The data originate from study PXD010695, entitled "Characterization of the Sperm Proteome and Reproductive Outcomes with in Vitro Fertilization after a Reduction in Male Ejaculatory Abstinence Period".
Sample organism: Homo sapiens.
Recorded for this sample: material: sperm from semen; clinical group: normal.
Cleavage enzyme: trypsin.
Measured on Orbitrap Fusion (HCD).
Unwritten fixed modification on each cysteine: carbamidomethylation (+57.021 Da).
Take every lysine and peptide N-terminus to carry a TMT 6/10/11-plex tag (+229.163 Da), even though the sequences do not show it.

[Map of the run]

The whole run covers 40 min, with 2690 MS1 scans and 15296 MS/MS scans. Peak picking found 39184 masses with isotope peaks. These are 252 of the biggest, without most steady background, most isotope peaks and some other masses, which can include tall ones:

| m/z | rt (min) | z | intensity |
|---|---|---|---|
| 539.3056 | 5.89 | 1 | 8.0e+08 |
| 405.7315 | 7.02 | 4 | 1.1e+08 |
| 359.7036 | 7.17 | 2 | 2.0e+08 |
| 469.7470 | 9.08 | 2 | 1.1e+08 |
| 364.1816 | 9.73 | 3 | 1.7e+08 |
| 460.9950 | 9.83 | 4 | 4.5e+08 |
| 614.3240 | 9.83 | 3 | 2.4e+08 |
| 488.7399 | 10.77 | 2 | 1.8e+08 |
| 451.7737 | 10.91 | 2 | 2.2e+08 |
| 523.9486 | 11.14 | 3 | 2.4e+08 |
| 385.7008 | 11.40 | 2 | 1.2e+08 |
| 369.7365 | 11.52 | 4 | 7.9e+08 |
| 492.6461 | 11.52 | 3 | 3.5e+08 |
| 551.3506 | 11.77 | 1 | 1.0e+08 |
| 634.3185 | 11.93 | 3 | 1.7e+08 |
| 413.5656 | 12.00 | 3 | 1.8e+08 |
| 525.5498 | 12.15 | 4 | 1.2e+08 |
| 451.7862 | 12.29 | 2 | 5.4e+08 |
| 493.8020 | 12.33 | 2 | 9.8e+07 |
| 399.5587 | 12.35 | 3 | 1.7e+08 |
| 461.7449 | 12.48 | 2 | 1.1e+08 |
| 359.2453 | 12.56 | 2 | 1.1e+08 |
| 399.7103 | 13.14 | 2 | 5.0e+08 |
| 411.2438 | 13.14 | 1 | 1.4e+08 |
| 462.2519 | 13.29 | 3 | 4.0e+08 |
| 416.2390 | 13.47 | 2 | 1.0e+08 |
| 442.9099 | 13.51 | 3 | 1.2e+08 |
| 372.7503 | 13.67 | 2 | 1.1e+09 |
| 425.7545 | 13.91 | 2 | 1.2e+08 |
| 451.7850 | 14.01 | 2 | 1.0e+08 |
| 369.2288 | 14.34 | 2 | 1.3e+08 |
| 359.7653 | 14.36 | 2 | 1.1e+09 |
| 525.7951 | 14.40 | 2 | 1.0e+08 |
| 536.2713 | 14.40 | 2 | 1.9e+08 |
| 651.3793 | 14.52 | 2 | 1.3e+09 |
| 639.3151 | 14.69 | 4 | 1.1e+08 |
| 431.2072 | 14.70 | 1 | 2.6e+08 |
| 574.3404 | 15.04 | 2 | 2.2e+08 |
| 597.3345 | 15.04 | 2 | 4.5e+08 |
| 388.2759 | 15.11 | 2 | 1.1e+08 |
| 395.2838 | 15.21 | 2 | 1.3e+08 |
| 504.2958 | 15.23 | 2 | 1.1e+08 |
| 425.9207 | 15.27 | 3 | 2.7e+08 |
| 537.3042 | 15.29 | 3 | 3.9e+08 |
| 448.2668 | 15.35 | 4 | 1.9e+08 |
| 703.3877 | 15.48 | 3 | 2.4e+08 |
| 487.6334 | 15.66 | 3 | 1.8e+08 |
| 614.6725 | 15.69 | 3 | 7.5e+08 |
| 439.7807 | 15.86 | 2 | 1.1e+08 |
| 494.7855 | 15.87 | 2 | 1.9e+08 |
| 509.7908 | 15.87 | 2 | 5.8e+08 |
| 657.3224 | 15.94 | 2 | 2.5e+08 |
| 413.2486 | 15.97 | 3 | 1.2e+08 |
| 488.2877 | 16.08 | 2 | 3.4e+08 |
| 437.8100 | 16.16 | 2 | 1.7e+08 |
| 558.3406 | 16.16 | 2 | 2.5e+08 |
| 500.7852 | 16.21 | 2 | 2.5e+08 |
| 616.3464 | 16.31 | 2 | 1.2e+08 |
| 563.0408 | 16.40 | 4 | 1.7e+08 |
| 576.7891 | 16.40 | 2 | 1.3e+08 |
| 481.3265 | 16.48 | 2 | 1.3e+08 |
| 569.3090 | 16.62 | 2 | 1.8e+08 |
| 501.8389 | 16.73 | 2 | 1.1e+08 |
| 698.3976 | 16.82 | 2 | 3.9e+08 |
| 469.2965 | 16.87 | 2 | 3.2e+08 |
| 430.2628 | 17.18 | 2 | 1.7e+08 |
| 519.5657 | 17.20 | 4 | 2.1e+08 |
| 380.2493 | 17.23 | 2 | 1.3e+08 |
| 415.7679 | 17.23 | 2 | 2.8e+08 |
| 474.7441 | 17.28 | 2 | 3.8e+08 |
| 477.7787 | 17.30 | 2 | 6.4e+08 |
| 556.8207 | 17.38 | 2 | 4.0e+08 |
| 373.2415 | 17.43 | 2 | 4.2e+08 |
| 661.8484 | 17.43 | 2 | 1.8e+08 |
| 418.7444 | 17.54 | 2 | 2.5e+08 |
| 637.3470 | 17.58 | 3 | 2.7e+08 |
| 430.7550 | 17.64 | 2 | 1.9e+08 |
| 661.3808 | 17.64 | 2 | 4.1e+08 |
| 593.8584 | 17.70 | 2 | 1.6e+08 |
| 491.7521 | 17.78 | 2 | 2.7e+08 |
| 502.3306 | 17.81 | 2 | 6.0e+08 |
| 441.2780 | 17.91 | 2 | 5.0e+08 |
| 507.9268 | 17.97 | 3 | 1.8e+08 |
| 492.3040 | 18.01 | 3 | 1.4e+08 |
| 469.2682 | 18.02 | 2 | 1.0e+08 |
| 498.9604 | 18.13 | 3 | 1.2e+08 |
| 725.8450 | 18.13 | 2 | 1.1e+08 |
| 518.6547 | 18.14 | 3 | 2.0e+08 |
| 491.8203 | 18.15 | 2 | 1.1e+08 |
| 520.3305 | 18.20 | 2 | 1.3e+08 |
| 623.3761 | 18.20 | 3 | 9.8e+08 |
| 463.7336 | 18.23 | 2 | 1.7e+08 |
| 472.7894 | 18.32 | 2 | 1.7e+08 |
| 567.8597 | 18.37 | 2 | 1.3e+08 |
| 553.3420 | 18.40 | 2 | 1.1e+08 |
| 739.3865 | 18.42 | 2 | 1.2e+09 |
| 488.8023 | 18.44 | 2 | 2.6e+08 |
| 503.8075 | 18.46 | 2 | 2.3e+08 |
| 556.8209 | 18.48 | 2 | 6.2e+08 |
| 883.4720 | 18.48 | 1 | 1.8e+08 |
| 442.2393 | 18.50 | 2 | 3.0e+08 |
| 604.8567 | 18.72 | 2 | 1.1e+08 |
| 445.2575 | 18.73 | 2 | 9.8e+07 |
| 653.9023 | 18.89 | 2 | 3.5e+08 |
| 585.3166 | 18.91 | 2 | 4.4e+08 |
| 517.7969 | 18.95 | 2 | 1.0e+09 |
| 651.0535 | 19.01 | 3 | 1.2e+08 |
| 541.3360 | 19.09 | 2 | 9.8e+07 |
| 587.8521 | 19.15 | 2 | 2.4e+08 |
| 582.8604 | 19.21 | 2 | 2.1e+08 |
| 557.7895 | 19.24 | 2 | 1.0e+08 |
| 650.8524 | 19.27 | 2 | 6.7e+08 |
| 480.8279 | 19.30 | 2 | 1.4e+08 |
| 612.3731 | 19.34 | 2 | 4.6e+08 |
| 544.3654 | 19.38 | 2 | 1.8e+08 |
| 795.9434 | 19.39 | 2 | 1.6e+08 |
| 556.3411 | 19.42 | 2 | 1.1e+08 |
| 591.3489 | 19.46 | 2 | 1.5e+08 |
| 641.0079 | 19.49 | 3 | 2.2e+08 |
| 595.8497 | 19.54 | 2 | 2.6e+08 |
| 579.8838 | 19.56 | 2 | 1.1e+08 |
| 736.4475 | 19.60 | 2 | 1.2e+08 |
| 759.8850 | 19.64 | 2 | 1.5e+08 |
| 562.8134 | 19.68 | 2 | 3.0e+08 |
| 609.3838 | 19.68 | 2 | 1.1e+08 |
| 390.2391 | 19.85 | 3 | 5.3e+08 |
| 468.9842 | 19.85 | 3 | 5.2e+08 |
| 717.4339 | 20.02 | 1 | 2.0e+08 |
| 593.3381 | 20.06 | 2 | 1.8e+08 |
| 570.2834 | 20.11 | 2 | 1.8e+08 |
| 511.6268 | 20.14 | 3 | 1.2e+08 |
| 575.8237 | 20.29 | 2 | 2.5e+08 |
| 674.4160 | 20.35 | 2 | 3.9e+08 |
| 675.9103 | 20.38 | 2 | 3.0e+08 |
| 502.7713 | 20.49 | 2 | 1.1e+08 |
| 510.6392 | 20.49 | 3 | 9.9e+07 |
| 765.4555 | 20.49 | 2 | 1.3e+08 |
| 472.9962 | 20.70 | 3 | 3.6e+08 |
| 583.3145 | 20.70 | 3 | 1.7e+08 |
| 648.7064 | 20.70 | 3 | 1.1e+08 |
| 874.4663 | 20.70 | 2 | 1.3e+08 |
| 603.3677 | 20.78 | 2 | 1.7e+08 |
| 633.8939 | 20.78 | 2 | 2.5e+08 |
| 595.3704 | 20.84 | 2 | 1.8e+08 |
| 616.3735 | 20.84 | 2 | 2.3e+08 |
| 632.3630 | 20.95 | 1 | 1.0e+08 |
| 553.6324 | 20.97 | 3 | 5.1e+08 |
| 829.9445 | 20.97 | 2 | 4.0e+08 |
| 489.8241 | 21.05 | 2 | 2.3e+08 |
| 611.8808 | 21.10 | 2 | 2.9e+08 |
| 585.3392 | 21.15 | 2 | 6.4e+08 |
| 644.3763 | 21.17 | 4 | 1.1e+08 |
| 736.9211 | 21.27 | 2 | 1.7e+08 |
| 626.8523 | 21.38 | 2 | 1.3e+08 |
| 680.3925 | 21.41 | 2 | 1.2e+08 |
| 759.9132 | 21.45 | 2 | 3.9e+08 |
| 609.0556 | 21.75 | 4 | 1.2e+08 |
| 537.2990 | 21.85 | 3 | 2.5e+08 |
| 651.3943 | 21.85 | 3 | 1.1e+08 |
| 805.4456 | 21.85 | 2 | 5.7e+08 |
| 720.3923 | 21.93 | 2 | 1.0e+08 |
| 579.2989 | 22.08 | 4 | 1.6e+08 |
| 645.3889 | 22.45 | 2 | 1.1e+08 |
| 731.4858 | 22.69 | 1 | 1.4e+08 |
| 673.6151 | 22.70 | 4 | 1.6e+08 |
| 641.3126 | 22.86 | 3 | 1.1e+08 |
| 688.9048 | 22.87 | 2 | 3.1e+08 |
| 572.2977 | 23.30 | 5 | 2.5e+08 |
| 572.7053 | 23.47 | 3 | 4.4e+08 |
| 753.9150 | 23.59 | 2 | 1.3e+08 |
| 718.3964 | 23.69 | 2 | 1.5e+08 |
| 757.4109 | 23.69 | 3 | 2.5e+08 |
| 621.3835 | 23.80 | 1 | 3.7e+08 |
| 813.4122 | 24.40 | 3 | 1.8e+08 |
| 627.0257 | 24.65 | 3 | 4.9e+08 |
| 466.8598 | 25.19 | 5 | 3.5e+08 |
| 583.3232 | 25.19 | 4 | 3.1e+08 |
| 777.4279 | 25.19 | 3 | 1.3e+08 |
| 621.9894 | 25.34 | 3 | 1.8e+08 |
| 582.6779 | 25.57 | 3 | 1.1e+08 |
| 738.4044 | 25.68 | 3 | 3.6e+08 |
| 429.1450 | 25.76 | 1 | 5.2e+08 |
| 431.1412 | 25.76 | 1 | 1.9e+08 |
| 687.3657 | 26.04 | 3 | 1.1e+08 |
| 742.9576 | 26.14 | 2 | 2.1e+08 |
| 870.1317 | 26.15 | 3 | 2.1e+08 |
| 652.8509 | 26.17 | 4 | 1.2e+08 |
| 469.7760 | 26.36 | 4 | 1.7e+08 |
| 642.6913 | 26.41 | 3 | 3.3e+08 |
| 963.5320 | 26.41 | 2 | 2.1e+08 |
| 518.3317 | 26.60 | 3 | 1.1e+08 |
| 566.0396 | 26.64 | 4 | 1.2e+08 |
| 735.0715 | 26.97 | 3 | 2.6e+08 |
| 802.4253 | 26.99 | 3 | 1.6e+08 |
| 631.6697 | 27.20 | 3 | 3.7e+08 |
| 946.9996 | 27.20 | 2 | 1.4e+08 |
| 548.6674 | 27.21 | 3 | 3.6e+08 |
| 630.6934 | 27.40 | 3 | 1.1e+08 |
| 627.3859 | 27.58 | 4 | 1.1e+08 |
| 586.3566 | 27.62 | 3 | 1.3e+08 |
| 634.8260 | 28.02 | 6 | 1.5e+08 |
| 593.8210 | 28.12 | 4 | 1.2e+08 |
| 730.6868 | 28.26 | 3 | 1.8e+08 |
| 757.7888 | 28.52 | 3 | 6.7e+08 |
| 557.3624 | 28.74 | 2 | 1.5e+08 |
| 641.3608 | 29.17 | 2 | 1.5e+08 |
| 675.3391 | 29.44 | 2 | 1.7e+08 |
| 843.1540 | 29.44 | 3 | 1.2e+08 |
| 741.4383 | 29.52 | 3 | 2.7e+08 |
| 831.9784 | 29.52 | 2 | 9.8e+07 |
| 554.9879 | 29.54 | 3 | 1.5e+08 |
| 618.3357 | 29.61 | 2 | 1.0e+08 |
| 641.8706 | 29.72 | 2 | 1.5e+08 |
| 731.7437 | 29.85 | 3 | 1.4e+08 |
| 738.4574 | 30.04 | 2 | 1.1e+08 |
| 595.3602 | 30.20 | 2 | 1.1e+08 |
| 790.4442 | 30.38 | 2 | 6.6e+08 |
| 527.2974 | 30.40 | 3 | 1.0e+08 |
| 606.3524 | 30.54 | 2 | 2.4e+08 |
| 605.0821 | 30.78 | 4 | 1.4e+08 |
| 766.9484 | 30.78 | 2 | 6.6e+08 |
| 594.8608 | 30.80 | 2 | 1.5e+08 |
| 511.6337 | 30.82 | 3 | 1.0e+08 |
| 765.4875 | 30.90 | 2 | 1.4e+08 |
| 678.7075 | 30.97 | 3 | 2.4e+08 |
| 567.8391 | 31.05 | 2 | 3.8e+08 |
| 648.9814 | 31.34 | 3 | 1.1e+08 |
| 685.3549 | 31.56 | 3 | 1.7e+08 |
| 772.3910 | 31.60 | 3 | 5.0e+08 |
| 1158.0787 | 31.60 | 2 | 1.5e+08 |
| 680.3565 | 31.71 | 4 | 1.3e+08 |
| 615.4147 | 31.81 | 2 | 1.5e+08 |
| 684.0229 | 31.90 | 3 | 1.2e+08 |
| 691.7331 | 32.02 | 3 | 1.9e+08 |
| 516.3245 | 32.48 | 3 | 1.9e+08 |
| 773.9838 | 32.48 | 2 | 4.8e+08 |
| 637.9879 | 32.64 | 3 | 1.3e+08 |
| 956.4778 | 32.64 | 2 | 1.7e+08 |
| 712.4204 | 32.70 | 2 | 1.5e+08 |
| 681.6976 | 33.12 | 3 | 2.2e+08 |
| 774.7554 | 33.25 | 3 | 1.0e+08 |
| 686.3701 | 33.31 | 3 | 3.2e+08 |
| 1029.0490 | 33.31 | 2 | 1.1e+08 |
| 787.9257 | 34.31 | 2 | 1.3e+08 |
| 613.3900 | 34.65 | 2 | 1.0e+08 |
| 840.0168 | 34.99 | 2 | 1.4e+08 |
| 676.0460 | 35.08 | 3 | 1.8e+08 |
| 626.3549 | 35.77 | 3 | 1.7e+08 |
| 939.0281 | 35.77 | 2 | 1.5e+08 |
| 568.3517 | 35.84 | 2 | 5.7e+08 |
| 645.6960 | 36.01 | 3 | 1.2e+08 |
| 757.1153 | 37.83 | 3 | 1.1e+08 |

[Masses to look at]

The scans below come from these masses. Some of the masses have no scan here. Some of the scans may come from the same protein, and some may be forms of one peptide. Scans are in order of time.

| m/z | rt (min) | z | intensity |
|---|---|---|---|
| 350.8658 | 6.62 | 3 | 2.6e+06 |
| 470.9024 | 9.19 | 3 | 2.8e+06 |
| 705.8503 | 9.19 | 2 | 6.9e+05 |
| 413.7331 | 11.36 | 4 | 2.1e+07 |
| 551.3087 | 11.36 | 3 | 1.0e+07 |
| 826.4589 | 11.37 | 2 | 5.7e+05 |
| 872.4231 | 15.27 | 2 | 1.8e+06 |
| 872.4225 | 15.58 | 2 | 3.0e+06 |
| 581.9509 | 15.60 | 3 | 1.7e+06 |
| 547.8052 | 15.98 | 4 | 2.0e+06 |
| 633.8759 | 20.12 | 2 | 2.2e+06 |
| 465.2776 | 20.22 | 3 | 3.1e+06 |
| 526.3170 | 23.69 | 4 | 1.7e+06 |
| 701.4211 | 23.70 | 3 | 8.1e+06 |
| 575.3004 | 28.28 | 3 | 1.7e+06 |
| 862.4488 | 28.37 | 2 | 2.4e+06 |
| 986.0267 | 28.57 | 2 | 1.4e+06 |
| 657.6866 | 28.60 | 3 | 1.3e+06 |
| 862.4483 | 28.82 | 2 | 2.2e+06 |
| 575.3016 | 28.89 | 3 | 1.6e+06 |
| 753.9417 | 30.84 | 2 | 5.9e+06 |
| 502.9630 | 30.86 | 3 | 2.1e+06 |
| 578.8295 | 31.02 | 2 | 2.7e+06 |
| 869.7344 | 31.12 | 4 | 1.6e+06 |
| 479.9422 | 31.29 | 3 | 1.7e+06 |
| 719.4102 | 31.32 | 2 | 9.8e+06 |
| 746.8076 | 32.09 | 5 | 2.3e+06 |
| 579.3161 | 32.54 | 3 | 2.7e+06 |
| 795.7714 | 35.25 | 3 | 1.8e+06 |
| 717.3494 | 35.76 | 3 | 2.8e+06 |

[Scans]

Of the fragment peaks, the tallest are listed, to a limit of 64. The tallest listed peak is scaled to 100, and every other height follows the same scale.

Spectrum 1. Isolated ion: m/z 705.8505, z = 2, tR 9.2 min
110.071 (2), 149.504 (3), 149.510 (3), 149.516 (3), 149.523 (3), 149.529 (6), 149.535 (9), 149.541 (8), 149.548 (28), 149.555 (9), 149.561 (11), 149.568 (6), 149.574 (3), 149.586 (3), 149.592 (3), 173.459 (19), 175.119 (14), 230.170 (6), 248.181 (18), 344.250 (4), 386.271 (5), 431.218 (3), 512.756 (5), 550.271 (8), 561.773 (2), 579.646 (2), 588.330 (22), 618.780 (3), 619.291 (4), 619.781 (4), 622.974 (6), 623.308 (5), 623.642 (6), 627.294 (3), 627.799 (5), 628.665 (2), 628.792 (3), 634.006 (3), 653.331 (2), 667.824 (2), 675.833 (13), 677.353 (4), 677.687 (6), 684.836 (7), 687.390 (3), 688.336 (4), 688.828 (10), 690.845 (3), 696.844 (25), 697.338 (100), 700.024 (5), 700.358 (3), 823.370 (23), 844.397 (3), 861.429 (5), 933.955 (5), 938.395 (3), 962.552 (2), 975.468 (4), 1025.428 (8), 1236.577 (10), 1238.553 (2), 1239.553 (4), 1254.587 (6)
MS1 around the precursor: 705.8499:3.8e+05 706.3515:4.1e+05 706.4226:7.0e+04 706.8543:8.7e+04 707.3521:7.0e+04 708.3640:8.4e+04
Fragment assignments: 175.119 = y1, 550.271 = y4, 823.370 = y7, 938.395 = y8, 1025.428 = y9, 386.271 = b1, 588.330 = b3, 861.429 = b6, 431.218 = b6^2, 975.468 = b7, 561.773 = b8^2, 1236.577 = b9, 844.397 = b6-NH3, 696.844 = precursor-H2O^2, 697.338 = precursor-NH3^2, 230.170 = whole tag
Putative IDs:
#1 RSDGSENFNR: very strong
From: Fibrinogen-like protein 1 (FGL1, Q08830)

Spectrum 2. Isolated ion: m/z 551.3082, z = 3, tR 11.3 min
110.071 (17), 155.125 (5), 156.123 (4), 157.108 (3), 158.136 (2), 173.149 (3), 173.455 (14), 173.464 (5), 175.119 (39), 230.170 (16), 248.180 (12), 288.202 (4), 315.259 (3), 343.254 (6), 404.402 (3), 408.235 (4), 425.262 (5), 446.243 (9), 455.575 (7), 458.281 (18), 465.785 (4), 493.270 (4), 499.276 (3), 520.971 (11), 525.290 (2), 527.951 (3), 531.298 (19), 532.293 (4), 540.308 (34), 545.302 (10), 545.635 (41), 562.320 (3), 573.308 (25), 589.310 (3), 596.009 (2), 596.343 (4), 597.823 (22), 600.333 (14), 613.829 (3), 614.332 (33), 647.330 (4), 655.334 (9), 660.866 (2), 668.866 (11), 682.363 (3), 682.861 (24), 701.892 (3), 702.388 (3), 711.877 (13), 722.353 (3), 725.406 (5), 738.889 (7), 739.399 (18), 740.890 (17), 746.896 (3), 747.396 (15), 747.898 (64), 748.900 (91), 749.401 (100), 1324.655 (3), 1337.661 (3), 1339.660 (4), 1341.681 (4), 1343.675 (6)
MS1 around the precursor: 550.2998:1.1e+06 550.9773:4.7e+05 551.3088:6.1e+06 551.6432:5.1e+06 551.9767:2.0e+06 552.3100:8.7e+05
Fragment assignments: 175.119 = y1, 288.202 = y2, 425.262 = y3, 562.320 = y4, 722.353 = y5, 540.308 = y6^2, 597.823 = y7^2, 655.334 = y8^2, 343.254 = b1, 458.281 = b2, 573.308 = b3, 465.785 = b4^2, 614.332 = b6^2, 682.861 = b7^2, 739.399 = b8^2, 157.108 = y1-H2O, 408.235 = y3-NH3, 589.310 = y7-NH3^2, 315.259 = a1, 545.302 = precursor-H2O^3, 545.635 = precursor-NH3^3, 110.071 = Imm-H, 230.170 = whole tag
Putative IDs:
#1 IDDKCHHLR: very strong
From: Tektin-3 (TEKT3, Q9BXF9)

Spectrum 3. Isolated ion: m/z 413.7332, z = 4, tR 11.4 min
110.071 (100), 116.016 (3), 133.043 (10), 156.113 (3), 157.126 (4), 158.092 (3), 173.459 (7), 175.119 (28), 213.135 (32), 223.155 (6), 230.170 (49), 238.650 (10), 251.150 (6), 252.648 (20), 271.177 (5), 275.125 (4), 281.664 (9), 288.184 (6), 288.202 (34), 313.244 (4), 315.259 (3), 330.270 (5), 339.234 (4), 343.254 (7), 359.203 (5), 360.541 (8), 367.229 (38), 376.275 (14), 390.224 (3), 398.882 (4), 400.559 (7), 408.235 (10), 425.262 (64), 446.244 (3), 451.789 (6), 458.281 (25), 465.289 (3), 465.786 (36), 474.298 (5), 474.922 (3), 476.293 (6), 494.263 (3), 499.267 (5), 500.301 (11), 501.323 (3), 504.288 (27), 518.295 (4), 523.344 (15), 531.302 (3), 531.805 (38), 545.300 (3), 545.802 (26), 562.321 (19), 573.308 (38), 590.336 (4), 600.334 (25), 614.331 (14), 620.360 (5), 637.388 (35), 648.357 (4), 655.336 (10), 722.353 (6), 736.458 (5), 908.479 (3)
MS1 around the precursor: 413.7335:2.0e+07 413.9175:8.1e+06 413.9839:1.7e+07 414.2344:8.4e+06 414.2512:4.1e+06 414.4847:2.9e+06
Same neutral mass as scan 2, in a different charge state and at about the same time. The peaks in common include that scan's b4^2, b6^2, y1, y2, y3, y4, y5 and y8^2.
Fragment assignments: 175.119 = y1, 288.202 = y2, 425.262 = y3, 213.135 = y3^2, 562.321 = y4, 281.664 = y4^2, 722.353 = y5, 360.541 = y6^3, 398.882 = y7^3, 655.336 = y8^2, 343.254 = b1, 458.281 = b2, 573.308 = b3, 465.786 = b4^2, 545.802 = b5^2, 614.331 = b6^2, 158.092 = y1-NH3, 271.177 = y2-NH3, 408.235 = y3-NH3, 545.300 = y4-NH3, 315.259 = a1, 223.155 = HL-CO internal, 251.150 = HL internal, 275.125 = HH internal, 518.295 = KC internal, 110.071 = Imm-H, 133.043 = Imm-C(cam), 230.170 = whole tag
Putative IDs:
#1 IDDKCHHLR: very strong
From: Tektin-3 (TEKT3, Q9BXF9)

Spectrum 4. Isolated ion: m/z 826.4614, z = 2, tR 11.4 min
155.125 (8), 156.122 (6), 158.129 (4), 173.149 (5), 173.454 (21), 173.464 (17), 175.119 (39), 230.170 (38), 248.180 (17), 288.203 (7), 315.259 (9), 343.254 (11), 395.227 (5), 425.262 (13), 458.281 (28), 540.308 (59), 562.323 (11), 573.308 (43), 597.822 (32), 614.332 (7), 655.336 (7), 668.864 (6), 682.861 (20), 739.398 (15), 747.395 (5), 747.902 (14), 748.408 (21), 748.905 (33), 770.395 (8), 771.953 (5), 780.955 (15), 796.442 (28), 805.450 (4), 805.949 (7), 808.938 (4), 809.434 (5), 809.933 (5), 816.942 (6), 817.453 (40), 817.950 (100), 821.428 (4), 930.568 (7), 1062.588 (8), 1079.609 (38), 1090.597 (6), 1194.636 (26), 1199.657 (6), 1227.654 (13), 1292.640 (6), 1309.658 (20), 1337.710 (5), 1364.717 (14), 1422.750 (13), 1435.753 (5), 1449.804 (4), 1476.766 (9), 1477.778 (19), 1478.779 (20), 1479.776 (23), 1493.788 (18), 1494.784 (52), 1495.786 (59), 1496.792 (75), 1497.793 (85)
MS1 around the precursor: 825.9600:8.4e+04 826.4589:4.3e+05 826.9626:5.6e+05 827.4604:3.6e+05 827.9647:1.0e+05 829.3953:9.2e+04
The same neutral mass as scan 3, in a different charge state and at about the same time. Recurring here: scan 3's b2, b3, b6^2, y1, y2, y3, y4 and y8^2.
Fragment assignments: 175.119 = y1, 288.203 = y2, 425.262 = y3, 562.323 = y4, 1079.609 = y6, 540.308 = y6^2, 1194.636 = y7, 597.822 = y7^2, 1309.658 = y8, 655.336 = y8^2, 343.254 = b1, 458.281 = b2, 573.308 = b3, 930.568 = b4, 1090.597 = b5, 1227.654 = b6, 614.332 = b6^2, 1364.717 = b7, 682.861 = b7^2, 739.398 = b8^2, 1062.588 = y6-NH3, 1292.640 = y8-NH3, 315.259 = a1, 1199.657 = a6, 817.453 = precursor-H2O^2, 817.950 = precursor-NH3^2, 230.170 = whole tag
Putative IDs:
#1 IDDKCHHLR: very strong
From: Tektin-3 (TEKT3, Q9BXF9)

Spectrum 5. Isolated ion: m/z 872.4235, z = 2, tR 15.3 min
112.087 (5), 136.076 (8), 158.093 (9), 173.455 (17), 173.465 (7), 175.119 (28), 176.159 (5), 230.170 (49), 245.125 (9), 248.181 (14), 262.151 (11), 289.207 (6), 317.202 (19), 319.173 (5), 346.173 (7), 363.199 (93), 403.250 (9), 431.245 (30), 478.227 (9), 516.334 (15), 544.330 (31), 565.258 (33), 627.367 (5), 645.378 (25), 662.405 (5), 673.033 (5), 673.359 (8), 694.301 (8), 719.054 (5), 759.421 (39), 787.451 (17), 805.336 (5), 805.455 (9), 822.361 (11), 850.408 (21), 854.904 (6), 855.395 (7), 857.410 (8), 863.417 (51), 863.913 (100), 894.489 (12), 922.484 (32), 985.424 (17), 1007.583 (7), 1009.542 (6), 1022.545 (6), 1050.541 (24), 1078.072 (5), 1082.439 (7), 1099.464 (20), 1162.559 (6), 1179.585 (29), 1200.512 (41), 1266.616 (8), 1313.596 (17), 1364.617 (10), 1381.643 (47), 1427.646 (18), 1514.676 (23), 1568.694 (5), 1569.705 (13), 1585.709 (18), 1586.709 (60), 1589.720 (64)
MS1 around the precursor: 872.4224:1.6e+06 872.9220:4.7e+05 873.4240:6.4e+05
Fragment assignments: 175.119 = y1, 262.151 = y2, 363.199 = y3, 478.227 = y4, 565.258 = y5, 694.301 = y6, 822.361 = y7, 985.424 = y8, 1099.464 = y9, 1200.512 = y10, 1313.596 = y11, 1427.646 = y12, 317.202 = b1, 431.245 = b2, 544.330 = b3, 645.378 = b4, 759.421 = b5, 922.484 = b6, 1050.541 = b7, 1179.585 = b8, 1266.616 = b9, 1381.643 = b10, 158.093 = y1-NH3, 245.125 = y2-NH3, 346.173 = y3-NH3, 805.336 = y7-NH3, 1082.439 = y9-NH3, 627.367 = b4-H2O, 1162.559 = b8-NH3, 1364.617 = b10-NH3, 289.207 = a1, 403.250 = a2, 516.334 = a3, 894.489 = a6, 1022.545 = a7, 863.417 = precursor-H2O^2, 863.913 = precursor-NH3^2, 112.087 = Imm-R-NH3, 136.076 = Imm-Y, 230.170 = whole tag
Putative IDs:
#1 SNLTNYQESN(+0.98)TSR: very strong
From: Tektin-3 (TEKT3, Q9BXF9)

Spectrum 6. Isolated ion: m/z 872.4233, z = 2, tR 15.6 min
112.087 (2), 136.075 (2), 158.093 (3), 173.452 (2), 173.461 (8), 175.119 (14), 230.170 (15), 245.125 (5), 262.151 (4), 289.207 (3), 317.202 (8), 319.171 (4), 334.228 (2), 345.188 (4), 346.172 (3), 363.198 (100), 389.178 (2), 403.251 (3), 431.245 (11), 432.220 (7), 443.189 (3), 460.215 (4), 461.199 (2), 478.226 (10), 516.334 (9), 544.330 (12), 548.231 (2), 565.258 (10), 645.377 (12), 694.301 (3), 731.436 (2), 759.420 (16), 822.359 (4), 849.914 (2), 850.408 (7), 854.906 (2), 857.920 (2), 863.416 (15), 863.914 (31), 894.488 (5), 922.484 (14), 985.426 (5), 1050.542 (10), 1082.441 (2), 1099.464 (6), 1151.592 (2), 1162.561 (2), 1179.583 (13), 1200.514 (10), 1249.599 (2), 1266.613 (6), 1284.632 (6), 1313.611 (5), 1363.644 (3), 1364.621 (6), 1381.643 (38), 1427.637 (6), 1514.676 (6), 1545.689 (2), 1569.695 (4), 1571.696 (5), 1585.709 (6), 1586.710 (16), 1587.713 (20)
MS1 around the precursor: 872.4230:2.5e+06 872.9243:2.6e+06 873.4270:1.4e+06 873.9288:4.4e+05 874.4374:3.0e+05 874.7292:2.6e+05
The same precursor as scan 5 and at about the same time. The peaks in common include scan 5's y4, y5, y6, y7, y8, y9, y10 and y12.
Fragment assignments: 175.119 = y1, 262.151 = y2, 363.198 = y3, 478.226 = y4, 565.258 = y5, 694.301 = y6, 822.359 = y7, 985.426 = y8, 1099.464 = y9, 1200.514 = y10, 1427.637 = y12, 317.202 = b1, 431.245 = b2, 544.330 = b3, 645.377 = b4, 759.420 = b5, 922.484 = b6, 1050.542 = b7, 1179.583 = b8, 1266.613 = b9, 1381.643 = b10, 158.093 = y1-NH3, 245.125 = y2-NH3, 345.188 = y3-H2O, 346.172 = y3-NH3, 460.215 = y4-H2O, 461.199 = y4-NH3, 548.231 = y5-NH3, 1082.441 = y9-NH3, 1162.561 = b8-NH3, 1249.599 = b9-NH3, 1363.644 = b10-H2O, 1364.621 = b10-NH3, 289.207 = a1, 403.251 = a2, 516.334 = a3, 894.488 = a6, 1151.592 = a8, 863.416 = precursor-H2O^2, 863.914 = precursor-NH3^2, 112.087 = Imm-R-NH3, 136.075 = Imm-Y, 230.170 = whole tag
Putative IDs:
#1 SNLTNYQESN(+0.98)TSR: very strong
From: Tektin-3 (TEKT3, Q9BXF9)

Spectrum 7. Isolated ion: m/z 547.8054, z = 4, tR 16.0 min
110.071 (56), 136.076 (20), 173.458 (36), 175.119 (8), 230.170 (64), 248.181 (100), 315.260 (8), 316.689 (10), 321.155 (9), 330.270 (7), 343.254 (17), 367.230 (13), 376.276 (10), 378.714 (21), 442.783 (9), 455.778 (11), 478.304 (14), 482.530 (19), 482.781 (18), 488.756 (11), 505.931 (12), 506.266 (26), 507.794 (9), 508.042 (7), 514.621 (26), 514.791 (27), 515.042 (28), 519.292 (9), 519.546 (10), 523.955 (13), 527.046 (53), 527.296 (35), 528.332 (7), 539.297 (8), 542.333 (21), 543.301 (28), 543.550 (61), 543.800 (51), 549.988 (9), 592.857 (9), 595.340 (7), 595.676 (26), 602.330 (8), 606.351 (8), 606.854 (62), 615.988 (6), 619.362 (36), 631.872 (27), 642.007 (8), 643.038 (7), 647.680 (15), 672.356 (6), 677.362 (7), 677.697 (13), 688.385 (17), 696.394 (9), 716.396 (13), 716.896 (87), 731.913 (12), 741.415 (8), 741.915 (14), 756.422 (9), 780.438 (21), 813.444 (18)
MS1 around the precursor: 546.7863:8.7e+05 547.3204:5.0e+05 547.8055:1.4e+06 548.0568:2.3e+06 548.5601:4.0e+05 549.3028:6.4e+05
Fragment assignments: no ion series assigned
Putative IDs: not identified

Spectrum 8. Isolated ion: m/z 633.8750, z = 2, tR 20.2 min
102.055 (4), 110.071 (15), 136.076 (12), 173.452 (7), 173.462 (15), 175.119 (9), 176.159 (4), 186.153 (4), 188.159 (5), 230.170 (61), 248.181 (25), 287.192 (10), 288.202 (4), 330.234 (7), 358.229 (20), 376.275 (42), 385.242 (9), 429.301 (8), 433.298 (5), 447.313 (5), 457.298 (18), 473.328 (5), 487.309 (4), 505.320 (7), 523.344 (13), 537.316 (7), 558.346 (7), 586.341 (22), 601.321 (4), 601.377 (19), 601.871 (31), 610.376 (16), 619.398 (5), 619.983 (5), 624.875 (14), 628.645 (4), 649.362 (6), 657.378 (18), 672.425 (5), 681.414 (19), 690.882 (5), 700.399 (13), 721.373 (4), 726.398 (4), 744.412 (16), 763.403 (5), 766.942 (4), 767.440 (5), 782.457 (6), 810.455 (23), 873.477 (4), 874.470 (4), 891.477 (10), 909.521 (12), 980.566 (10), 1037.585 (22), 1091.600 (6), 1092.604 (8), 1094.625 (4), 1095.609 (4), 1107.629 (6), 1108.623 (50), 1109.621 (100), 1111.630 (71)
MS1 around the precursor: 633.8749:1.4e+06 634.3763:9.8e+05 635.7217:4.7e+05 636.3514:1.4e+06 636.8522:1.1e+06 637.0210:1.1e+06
Fragment assignments: 376.275 = y1, 523.344 = y2, 610.376 = y3, 681.414 = y4, 810.455 = y5, 909.521 = y6, 980.566 = y7, 287.192 = b1, 358.229 = b2, 457.298 = b3, 586.341 = b4, 657.378 = b5, 744.412 = b6, 891.477 = b7, 726.398 = b6-H2O, 330.234 = a2, 429.301 = a3, 558.346 = a4, 624.875 = precursor-H2O^2, 102.055 = Imm-E, 230.170 = whole tag
Putative IDs:
#1 GAVEASFK: very strong
From: Pyruvate kinase PKM (PKM, P14618)

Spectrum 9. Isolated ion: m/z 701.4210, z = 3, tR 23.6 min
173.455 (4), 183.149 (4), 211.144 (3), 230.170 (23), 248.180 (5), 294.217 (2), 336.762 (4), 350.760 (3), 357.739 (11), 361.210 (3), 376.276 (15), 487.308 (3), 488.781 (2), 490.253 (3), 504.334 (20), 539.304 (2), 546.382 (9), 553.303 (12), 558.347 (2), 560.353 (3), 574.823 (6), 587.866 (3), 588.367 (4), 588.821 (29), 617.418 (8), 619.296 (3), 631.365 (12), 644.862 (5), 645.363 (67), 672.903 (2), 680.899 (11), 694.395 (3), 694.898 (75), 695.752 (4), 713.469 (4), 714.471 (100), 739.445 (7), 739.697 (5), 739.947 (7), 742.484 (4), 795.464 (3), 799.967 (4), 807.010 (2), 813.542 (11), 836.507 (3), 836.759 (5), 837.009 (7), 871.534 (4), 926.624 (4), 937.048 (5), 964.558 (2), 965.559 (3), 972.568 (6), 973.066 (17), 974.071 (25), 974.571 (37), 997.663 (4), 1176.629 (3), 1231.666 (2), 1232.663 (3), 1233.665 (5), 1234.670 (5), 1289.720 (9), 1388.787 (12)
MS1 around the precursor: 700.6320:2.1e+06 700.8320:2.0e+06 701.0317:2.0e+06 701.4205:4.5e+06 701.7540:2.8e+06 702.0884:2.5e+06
Fragment assignments: 376.276 = y1, 504.334 = y2, 617.418 = y3, 714.471 = y4, 357.739 = y4^2, 813.542 = y5, 926.624 = y6, 997.663 = y7, 742.484 = y9^2, 807.010 = y10^2, 871.534 = y11^2, 361.210 = b1, 490.253 = b2, 619.296 = b3, 488.781 = b4^2, 553.303 = b5^2, 1176.629 = b6, 588.821 = b6^2, 1289.720 = b7, 645.363 = b7^2, 1388.787 = b8, 694.898 = b8^2, 799.967 = b10^2, 487.308 = y2-NH3, 695.752 = precursor-NH3^3, 183.149 = PI-CO internal, 211.144 = PI internal, 558.347 = KEA internal, 230.170 = whole tag
Putative IDs:
#1 MEEKEALVPIQK: very strong
From: Dickkopf-like protein 1 (DKKL1, Q9UK85)

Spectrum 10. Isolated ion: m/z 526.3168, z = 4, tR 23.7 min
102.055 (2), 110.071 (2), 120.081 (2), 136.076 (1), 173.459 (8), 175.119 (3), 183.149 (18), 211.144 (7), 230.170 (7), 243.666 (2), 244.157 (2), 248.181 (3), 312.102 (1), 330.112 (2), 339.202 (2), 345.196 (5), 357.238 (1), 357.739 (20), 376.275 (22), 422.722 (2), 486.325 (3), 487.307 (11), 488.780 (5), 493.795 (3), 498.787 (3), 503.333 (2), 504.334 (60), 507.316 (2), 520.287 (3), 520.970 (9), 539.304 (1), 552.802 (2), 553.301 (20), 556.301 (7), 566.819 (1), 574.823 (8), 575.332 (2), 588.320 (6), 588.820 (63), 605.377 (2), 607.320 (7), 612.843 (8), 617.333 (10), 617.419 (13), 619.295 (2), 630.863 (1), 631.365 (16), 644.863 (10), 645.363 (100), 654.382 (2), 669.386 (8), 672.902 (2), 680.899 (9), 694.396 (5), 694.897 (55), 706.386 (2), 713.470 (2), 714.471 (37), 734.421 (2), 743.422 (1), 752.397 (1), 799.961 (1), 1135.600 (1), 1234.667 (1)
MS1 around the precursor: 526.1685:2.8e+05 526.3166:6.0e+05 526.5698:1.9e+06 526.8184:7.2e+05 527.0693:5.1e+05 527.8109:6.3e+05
Same neutral mass as scan 9, in a different charge state and at about the same time. Recurring here: scan 9's b7^2, b8^2, b10^2, y1, y2, y3, y4 and y4^2.
Fragment assignments: 376.275 = y1, 504.334 = y2, 617.419 = y3, 714.471 = y4, 357.739 = y4^2, 619.295 = b3, 488.780 = b4^2, 553.301 = b5^2, 588.820 = b6^2, 645.363 = b7^2, 694.897 = b8^2, 743.422 = b9^2, 799.961 = b10^2, 486.325 = y2-H2O, 487.307 = y2-NH3, 244.157 = y2-NH3^2, 734.421 = b9-H2O^2, 183.149 = PI-CO internal, 211.144 = PI internal, 339.202 = PIQ internal, 102.055 = Imm-E, 230.170 = whole tag
Putative IDs:
#1 MEEKEALVPIQK: very strong
From: Dickkopf-like protein 1 (DKKL1, Q9UK85)

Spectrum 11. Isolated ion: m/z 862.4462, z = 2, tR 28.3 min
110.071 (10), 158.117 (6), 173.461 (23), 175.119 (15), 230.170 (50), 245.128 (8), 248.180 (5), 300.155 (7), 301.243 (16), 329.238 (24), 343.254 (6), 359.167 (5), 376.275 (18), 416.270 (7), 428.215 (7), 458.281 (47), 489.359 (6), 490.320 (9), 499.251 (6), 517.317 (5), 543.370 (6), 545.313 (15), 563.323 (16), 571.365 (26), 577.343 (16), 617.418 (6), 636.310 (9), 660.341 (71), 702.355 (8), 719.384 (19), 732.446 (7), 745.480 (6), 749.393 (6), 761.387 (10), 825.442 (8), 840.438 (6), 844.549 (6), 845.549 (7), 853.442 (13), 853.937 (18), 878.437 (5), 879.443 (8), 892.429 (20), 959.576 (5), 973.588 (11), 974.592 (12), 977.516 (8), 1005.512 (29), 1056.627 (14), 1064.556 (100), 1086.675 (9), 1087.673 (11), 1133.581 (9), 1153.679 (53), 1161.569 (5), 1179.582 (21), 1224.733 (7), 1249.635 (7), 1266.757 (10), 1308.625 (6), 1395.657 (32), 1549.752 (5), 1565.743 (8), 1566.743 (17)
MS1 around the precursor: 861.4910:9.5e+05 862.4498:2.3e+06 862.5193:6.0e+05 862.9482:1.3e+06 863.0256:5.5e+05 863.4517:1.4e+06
Fragment assignments: 175.119 = y1, 719.384 = y6, 1064.556 = y9, 1179.582 = y10, 1308.625 = y11, 1395.657 = y12, 329.238 = b1, 416.270 = b2, 545.313 = b3, 660.341 = b4, 761.387 = b5, 892.429 = b6, 1005.512 = b7, 1249.635 = b9, 359.167 = y3-NH3, 702.355 = y6-NH3, 1161.569 = y10-H2O, 301.243 = a1, 517.317 = a3, 977.516 = a7, 853.442 = precursor-H2O^2, 853.937 = precursor-NH3^2, 245.128 = PF internal, 230.170 = whole tag
Putative IDs:
#1 VSEN(+0.98)TMLPFVSNR: very strong
From: Tektin-3 (TEKT3, Q9BXF9)

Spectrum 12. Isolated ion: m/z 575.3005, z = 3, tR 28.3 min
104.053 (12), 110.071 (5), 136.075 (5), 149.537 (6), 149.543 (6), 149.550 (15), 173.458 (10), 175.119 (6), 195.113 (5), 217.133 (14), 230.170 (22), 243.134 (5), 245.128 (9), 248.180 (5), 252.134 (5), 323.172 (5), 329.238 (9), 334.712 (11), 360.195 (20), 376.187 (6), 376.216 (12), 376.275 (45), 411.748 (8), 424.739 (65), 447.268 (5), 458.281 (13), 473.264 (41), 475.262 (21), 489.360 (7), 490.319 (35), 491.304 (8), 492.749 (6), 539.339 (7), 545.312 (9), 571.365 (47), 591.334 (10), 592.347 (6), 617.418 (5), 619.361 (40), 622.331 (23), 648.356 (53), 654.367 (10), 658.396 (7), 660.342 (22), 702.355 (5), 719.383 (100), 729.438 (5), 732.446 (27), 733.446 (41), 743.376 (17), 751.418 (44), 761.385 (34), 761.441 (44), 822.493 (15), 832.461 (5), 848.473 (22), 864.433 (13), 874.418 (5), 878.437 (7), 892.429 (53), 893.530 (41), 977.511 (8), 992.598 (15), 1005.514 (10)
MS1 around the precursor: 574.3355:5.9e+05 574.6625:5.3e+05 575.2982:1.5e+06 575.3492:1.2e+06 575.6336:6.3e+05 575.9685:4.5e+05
Same neutral mass as scan 11, in a different charge state and at about the same time. The peaks in common include scan 11's b1, b3, b4, b5, b6, b7, y1 and y6.
Fragment assignments: 175.119 = y1, 475.262 = y4, 622.331 = y5, 719.383 = y6, 360.195 = y6^2, 832.461 = y7, 329.238 = b1, 545.312 = b3, 660.342 = b4, 761.385 = b5, 892.429 = b6, 1005.514 = b7, 702.355 = y6-NH3, 743.376 = b5-H2O, 874.418 = b6-H2O, 864.433 = a6, 977.511 = a7, 104.053 = Imm-M, 230.170 = whole tag
Putative IDs:
#1 VSEN(+0.98)TMLPFVSNR: very strong
From: Tektin-3 (TEKT3, Q9BXF9)

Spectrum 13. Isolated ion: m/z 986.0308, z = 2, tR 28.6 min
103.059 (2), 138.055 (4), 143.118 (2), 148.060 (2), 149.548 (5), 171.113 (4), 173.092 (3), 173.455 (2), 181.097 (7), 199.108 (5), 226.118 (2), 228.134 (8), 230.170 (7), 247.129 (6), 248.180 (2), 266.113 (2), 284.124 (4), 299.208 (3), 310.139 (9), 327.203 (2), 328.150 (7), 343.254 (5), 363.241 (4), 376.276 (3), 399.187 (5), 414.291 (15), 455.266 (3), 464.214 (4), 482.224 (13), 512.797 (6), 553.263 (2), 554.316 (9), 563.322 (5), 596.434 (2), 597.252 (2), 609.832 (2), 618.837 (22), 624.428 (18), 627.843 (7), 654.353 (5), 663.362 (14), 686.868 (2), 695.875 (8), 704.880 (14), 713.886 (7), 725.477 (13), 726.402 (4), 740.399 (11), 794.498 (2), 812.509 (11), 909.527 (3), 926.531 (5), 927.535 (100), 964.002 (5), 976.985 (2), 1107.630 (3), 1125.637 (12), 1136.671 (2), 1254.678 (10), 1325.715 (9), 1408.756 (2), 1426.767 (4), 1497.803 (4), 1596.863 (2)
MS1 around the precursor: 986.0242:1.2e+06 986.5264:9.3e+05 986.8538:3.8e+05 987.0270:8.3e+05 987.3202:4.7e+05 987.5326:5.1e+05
Fragment assignments: 148.060 = y1, 247.129 = y2, 343.254 = b1, 414.291 = b2, 624.428 = b4, 725.477 = b5, 812.509 = b6, 927.535 = b7, 1125.637 = b9, 1254.678 = b10, 1325.715 = b11, 1426.767 = b12, 1497.803 = b13, 1596.863 = b14, 794.498 = b6-H2O, 909.527 = b7-H2O, 1107.630 = b9-H2O, 1408.756 = b12-H2O, 596.434 = a4, 143.118 = AV-CO internal, 171.113 = AV internal, 173.092 = AT internal, 181.097 = PT-H2O internal, 199.108 = PT internal, 228.134 = AVG internal, 310.139 = PTE-H2O internal, 327.203 = VGAV internal, 328.150 = PTE internal, 399.187 = PTEA internal, 230.170 = whole tag
Putative IDs:
#1 LAPITSDPTEATAVGAVE: very strong
From: Pyruvate kinase PKM (PKM, P14618)

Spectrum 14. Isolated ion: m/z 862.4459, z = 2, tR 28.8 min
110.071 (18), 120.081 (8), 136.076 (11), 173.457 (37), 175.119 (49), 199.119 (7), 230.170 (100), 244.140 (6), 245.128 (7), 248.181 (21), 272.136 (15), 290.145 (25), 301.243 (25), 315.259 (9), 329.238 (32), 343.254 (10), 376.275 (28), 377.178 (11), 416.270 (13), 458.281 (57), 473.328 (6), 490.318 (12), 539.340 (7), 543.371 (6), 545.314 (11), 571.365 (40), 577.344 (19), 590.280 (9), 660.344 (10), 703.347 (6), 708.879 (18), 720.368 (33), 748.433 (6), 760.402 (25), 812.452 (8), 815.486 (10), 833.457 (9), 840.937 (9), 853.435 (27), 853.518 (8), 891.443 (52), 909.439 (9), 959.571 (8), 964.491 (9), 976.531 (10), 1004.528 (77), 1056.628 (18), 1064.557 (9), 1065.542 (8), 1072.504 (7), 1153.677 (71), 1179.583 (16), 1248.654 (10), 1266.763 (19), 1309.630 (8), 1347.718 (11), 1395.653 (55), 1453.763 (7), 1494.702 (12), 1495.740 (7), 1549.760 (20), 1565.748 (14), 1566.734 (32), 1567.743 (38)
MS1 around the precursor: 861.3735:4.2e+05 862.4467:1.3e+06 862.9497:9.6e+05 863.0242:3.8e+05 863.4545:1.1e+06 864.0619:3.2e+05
Same precursor as scan 11. A modification may sit on another residue here, which would move the fragments between the two sites. The peaks in common include that scan's b1, b2, b3, y1, y10 and y12.
Fragment assignments: 175.119 = y1, 290.145 = y2, 377.178 = y3, 720.368 = y6, 833.457 = y7, 964.491 = y8, 1065.542 = y9, 1179.583 = y10, 1395.653 = y12, 329.238 = b1, 416.270 = b2, 545.314 = b3, 760.402 = b5, 891.443 = b6, 1004.528 = b7, 1248.654 = b9, 1347.718 = b10, 272.136 = y2-H2O, 703.347 = y6-NH3, 301.243 = a1, 976.531 = a7, 853.435 = precursor-H2O^2, 245.128 = PF internal, 120.081 = Imm-F, 230.170 = whole tag
Putative IDs:
#1 VSENTMLPFVSN(+0.98)R: very strong
From: Tektin-3 (TEKT3, Q9BXF9)

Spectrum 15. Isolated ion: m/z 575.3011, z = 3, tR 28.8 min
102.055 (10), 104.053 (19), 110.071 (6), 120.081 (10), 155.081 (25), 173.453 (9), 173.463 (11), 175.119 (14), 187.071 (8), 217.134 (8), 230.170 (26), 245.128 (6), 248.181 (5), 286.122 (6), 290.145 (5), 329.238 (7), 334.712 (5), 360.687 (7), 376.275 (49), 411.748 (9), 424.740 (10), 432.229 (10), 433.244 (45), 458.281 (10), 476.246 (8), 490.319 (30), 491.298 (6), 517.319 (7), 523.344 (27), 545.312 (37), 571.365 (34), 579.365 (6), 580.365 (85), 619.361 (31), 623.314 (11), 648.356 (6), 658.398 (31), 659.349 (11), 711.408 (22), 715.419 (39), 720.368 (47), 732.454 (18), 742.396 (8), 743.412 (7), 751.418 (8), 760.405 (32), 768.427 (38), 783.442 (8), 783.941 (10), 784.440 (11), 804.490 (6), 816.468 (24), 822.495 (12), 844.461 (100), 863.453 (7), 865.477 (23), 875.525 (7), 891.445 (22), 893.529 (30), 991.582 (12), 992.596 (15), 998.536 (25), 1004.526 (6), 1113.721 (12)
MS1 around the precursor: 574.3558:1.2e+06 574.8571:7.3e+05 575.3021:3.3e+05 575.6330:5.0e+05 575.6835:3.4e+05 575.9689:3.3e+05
Same precursor as scan 12. A modification may sit on another residue here, which would move the fragments between the two sites. Recurring here: that scan's b1, b3 and y1.
Fragment assignments: 175.119 = y1, 290.145 = y2, 476.246 = y4, 623.314 = y5, 720.368 = y6, 360.687 = y6^2, 329.238 = b1, 545.312 = b3, 659.349 = b4, 760.405 = b5, 891.445 = b6, 1004.526 = b7, 742.396 = b5-H2O, 517.319 = a3, 863.453 = a6, 102.055 = Imm-E, 104.053 = Imm-M, 120.081 = Imm-F, 230.170 = whole tag
Putative IDs:
#1 VSENTMLPFVSN(+0.98)R: very strong
From: Tektin-3 (TEKT3, Q9BXF9)

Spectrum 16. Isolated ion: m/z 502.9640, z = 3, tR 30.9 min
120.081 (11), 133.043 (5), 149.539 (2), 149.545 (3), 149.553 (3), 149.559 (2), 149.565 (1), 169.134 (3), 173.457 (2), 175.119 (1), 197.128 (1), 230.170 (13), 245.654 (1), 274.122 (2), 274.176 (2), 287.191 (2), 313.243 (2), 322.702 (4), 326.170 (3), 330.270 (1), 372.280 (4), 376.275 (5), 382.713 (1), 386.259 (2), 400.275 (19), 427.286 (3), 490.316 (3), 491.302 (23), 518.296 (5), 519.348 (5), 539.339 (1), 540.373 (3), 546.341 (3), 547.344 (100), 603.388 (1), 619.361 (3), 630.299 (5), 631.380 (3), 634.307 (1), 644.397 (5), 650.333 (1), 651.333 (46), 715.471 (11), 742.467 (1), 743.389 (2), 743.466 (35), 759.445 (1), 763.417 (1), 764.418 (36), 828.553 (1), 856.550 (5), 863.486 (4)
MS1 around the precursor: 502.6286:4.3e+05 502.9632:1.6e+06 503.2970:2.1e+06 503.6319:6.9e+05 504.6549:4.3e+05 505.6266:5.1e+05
Fragment assignments: 491.302 = y2, 651.333 = y3, 326.170 = y3^2, 764.418 = y4, 382.713 = y4^2, 863.486 = y5, 287.191 = b1, 400.275 = b2, 547.344 = b3, 644.397 = b4, 743.466 = b5, 856.550 = b6, 634.307 = y3-NH3, 372.280 = a2, 519.348 = a3, 715.471 = a5, 828.553 = a6, 169.134 = PV-CO internal, 197.128 = PV internal, 274.122 = LC internal, 518.296 = CK internal, 631.380 = LCK internal, 120.081 = Imm-F, 133.043 = Imm-C(cam), 230.170 = whole tag
Putative IDs:
#1 GIFPVLCKD: very strong
From: Pyruvate kinase PKM (PKM, P14618)

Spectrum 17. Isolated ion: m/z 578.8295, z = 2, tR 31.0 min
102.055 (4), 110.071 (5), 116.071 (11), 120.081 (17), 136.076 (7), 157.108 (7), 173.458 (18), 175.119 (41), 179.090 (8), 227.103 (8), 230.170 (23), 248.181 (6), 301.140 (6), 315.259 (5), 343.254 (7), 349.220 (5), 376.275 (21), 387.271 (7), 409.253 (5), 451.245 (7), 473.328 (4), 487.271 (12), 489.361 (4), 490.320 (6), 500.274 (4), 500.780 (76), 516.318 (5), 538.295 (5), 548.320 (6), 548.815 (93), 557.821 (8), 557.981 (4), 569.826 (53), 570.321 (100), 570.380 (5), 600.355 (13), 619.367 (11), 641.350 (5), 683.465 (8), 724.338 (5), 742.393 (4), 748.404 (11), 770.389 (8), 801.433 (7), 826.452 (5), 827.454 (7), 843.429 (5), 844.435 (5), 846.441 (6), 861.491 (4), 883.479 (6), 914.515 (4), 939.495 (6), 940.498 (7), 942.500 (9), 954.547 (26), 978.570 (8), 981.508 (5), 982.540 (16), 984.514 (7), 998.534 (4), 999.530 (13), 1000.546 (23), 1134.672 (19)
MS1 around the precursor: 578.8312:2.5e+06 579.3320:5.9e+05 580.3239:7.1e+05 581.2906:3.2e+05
Fragment assignments: 175.119 = y1, 387.271 = y3, 538.295 = y4, 343.254 = b1, 490.320 = b2, 619.367 = b3, 770.389 = b4, 883.479 = b5, 982.540 = b6, 157.108 = y1-H2O, 315.259 = a1, 742.393 = a4, 954.547 = a6, 569.826 = precursor-H2O^2, 570.321 = precursor-NH3^2, 102.055 = Imm-E, 120.081 = Imm-F, 230.170 = whole tag
Putative IDs:
#1 LFEELVR with a sodium ion in place of a proton (+21.982 Da) (unlocalised): strong
From: a variant or close relative of Pyruvate kinase PKM (PKM, P14618)

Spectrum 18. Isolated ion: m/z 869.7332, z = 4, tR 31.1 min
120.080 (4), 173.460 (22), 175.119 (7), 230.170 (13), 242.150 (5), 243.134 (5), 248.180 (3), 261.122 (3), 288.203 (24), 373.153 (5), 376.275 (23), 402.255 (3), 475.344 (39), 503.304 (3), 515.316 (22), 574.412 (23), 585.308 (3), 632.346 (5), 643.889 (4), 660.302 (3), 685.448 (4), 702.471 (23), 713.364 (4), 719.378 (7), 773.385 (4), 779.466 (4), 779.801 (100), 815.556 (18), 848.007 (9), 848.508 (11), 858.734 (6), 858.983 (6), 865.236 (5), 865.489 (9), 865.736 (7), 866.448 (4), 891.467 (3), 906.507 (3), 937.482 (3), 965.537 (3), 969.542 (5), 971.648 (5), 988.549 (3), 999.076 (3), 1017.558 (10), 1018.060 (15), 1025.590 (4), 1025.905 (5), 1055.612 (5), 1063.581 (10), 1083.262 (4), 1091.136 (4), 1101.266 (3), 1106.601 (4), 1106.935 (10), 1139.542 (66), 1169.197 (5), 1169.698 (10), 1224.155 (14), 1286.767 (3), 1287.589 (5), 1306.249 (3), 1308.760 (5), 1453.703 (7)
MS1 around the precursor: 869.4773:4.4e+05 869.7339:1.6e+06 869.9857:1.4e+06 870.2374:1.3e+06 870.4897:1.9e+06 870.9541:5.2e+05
Fragment assignments: 175.119 = y1, 288.203 = y2, 515.316 = y7^2, 848.007 = y14^2, 1169.197 = y19^2, 779.801 = y19^3, 402.255 = b2, 503.304 = b3, 632.346 = b4, 719.378 = b5, 866.448 = b6, 937.482 = b7, 1139.542 = b9, 891.467 = b14^2, 1224.155 = b21^2, 1063.581 = b26^3, 1101.266 = b27^3, 999.076 = y16-NH3^2, 1055.612 = y17-NH3^2, 865.236 = precursor-H2O^4, 242.150 = AVA internal, 243.134 = EI internal, 120.080 = Imm-F, 230.170 = whole tag, 848.508 = y14^2 M+1, 865.489 = precursor-H2O^4 M+1, 865.736 = precursor-H2O^4 M+2, 1169.698 = y19^2 M+1
Putative IDs:
#1 TATESFASDPILYRPVAVALDTKGPEIR: strong
From: Pyruvate kinase PKM (PKM, P14618)

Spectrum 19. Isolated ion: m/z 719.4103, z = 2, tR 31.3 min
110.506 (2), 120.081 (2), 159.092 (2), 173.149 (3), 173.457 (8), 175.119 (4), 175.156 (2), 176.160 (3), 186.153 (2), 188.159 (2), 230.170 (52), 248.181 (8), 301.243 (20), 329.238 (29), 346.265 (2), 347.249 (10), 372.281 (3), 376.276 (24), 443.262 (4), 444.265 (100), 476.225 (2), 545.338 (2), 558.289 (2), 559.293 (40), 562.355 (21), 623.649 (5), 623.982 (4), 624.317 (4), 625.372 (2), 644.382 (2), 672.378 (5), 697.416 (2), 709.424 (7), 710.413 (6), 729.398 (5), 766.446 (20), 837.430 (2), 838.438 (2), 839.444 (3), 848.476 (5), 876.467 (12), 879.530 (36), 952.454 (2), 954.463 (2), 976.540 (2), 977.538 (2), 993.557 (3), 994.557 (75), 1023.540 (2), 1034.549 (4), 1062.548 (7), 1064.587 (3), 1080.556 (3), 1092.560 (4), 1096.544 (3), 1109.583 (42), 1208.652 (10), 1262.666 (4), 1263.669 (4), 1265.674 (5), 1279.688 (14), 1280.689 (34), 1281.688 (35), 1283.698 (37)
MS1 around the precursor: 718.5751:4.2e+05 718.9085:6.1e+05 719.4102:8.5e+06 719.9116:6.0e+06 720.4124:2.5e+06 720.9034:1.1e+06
Fragment assignments: 376.276 = y1, 562.355 = y2, 709.424 = y3, 766.446 = y4, 879.530 = y5, 994.557 = y6, 1109.583 = y7, 329.238 = b1, 444.265 = b2, 559.293 = b3, 672.378 = b4, 729.398 = b5, 876.467 = b6, 1062.548 = b7, 976.540 = y6-H2O, 977.538 = y6-NH3, 1092.560 = y7-NH3, 301.243 = a1, 644.382 = a4, 848.476 = a6, 1034.549 = a7, 710.413 = precursor-H2O^2, 120.081 = Imm-F, 159.092 = Imm-W, 230.170 = whole tag
Putative IDs:
#1 VN(+0.98)DIGFWK: very strong
From: Tektin-3 (TEKT3, Q9BXF9)

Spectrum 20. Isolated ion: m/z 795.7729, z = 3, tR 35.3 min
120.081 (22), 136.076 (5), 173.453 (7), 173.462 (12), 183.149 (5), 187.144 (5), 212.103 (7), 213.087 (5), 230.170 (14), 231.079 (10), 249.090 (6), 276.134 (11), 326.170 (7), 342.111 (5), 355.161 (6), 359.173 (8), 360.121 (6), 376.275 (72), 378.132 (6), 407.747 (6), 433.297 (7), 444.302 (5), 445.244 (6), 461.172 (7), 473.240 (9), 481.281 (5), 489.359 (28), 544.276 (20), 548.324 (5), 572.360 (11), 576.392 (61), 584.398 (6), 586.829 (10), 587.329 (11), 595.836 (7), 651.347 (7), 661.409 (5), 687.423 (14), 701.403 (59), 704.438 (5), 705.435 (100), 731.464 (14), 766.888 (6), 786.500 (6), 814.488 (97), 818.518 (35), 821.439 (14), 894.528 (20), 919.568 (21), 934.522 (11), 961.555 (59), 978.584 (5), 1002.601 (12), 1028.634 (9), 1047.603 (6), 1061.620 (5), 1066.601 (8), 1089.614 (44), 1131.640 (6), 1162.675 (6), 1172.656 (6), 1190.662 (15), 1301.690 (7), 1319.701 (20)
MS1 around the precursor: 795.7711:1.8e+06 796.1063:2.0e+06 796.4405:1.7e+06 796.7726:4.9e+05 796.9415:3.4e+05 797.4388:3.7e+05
Fragment assignments: 376.275 = y1, 489.359 = y2, 576.392 = y3, 705.435 = y4, 818.518 = y5, 919.568 = y6, 1066.601 = y7, 444.302 = b2, 572.360 = b3, 701.403 = b4, 814.488 = b5, 961.555 = b6, 1089.614 = b7, 1190.662 = b8, 1319.701 = b9, 687.423 = y4-H2O, 1002.601 = y7-CH4SO, 1131.640 = y8-CH4SO, 1172.656 = b8-H2O, 1301.690 = b9-H2O, 1061.620 = a7, 231.079 = M(+15.99)T-H2O internal, 249.090 = M(+15.99)T internal, 276.134 = FQ internal, 360.121 = TEM(+15.99)-H2O internal, 378.132 = TEM(+15.99) internal, 120.081 = Imm-F, 230.170 = whole tag
Putative IDs:
#1 TLQEIFQTEM(+15.99)TIESIK: very strong
From: Tektin-3 (TEKT3, Q9BXF9)

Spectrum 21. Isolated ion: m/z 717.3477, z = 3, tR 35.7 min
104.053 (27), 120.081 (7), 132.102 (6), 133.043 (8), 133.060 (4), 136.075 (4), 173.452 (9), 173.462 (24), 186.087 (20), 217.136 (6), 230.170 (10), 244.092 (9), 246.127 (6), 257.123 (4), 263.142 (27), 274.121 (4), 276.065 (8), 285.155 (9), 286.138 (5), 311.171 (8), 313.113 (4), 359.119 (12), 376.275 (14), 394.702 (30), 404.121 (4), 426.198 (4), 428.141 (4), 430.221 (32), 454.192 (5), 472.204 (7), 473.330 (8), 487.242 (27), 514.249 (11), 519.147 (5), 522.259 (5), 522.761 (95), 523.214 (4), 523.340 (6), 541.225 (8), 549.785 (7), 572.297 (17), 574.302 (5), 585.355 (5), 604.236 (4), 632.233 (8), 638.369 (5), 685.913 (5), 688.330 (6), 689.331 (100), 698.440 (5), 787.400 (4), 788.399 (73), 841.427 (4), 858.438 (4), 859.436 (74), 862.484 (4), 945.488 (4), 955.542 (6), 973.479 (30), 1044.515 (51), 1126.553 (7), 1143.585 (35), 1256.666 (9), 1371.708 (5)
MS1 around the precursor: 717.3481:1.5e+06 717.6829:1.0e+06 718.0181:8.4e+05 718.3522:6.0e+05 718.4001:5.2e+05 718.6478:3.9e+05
Fragment assignments: 132.102 = y1, 263.142 = y2, 574.302 = b4, 689.331 = b5, 788.399 = b6, 859.436 = b7, 973.479 = b8, 1044.515 = b9, 1143.585 = b10, 1256.666 = b11, 841.427 = b7-H2O, 1126.553 = b10-NH3, 945.488 = a8, 186.087 = AN internal, 244.092 = DGA internal, 246.127 = CI-CO internal, 257.123 = ANA internal, 274.121 = CI internal, 276.065 = DC internal, 285.155 = VAN internal, 286.138 = DVA internal, 359.119 = DGAD internal, 404.121 = GADC internal, 104.053 = Imm-M, 133.043 = Imm-C(cam), 230.170 = whole tag
Putative IDs:
#1 AEGSDVANAVLDGADCIML: very strong
From: Pyruvate kinase PKM (PKM, P14618)

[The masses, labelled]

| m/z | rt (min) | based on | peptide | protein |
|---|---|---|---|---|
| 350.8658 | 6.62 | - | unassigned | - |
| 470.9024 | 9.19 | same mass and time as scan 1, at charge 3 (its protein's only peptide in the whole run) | RSDGSENFNR | FGL1 (rests on one peptide) |
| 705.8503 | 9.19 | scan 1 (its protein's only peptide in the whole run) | RSDGSENFNR | FGL1 (rests on one peptide) |
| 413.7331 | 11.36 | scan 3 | IDDKCHHLR | TEKT3 |
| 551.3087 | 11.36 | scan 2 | IDDKCHHLR | TEKT3 |
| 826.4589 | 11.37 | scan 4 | IDDKCHHLR | TEKT3 |
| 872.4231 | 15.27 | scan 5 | SNLTNYQESN(+0.98)TSR | TEKT3 |
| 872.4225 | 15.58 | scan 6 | SNLTNYQESN(+0.98)TSR | TEKT3 |
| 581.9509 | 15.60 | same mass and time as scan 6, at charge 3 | SNLTNYQESN(+0.98)TSR | TEKT3 |
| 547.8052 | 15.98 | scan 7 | unassigned | - |
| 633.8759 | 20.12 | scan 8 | GAVEASFK | PKM |
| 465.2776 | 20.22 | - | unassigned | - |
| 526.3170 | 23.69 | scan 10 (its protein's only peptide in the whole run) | MEEKEALVPIQK | DKKL1 (rests on one peptide) |
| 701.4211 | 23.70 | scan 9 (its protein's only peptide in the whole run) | MEEKEALVPIQK | DKKL1 (rests on one peptide) |
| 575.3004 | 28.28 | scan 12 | VSEN(+0.98)TMLPFVSNR | TEKT3 |
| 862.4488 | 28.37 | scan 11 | VSEN(+0.98)TMLPFVSNR | TEKT3 |
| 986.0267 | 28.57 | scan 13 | LAPITSDPTEATAVGAVE | PKM |
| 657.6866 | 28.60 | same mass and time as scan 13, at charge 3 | LAPITSDPTEATAVGAVE | PKM |
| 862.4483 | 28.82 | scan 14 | VSENTMLPFVSN(+0.98)R | TEKT3 |
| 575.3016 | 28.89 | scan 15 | VSENTMLPFVSN(+0.98)R | TEKT3 |
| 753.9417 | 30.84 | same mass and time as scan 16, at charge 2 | GIFPVLCKD | PKM |
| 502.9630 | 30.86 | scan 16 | GIFPVLCKD | PKM |
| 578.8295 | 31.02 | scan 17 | LFEELVR, carrying a sodium ion in place of a proton (+21.982 Da) at an undetermined site | a variant or close relative of PKM |
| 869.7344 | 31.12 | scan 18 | TATESFASDPILYRPVAVALDTKGPEIR | PKM |
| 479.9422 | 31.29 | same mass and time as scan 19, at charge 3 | VN(+0.98)DIGFWK | TEKT3 |
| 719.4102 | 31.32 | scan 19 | VN(+0.98)DIGFWK | TEKT3 |
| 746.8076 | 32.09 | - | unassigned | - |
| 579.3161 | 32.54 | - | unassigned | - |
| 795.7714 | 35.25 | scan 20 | TLQEIFQTEM(+15.99)TIESIK | TEKT3 |
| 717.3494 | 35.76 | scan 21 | AEGSDVANAVLDGADCIML | PKM |

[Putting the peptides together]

- Scans 2, 3, 4, 5, 6, 11, 12, 14, 15, 19 and 20: 5 peptides of Tektin-3 (TEKT3, Q9BXF9). These scans cover residues 75-87, 102-114, 150-157, 267-275 and 368-383 of its 490 residues.
- Scans 8, 13, 16, 17, 18 and 21: 6 peptides of Pyruvate kinase PKM (PKM, P14618) or of its close relatives.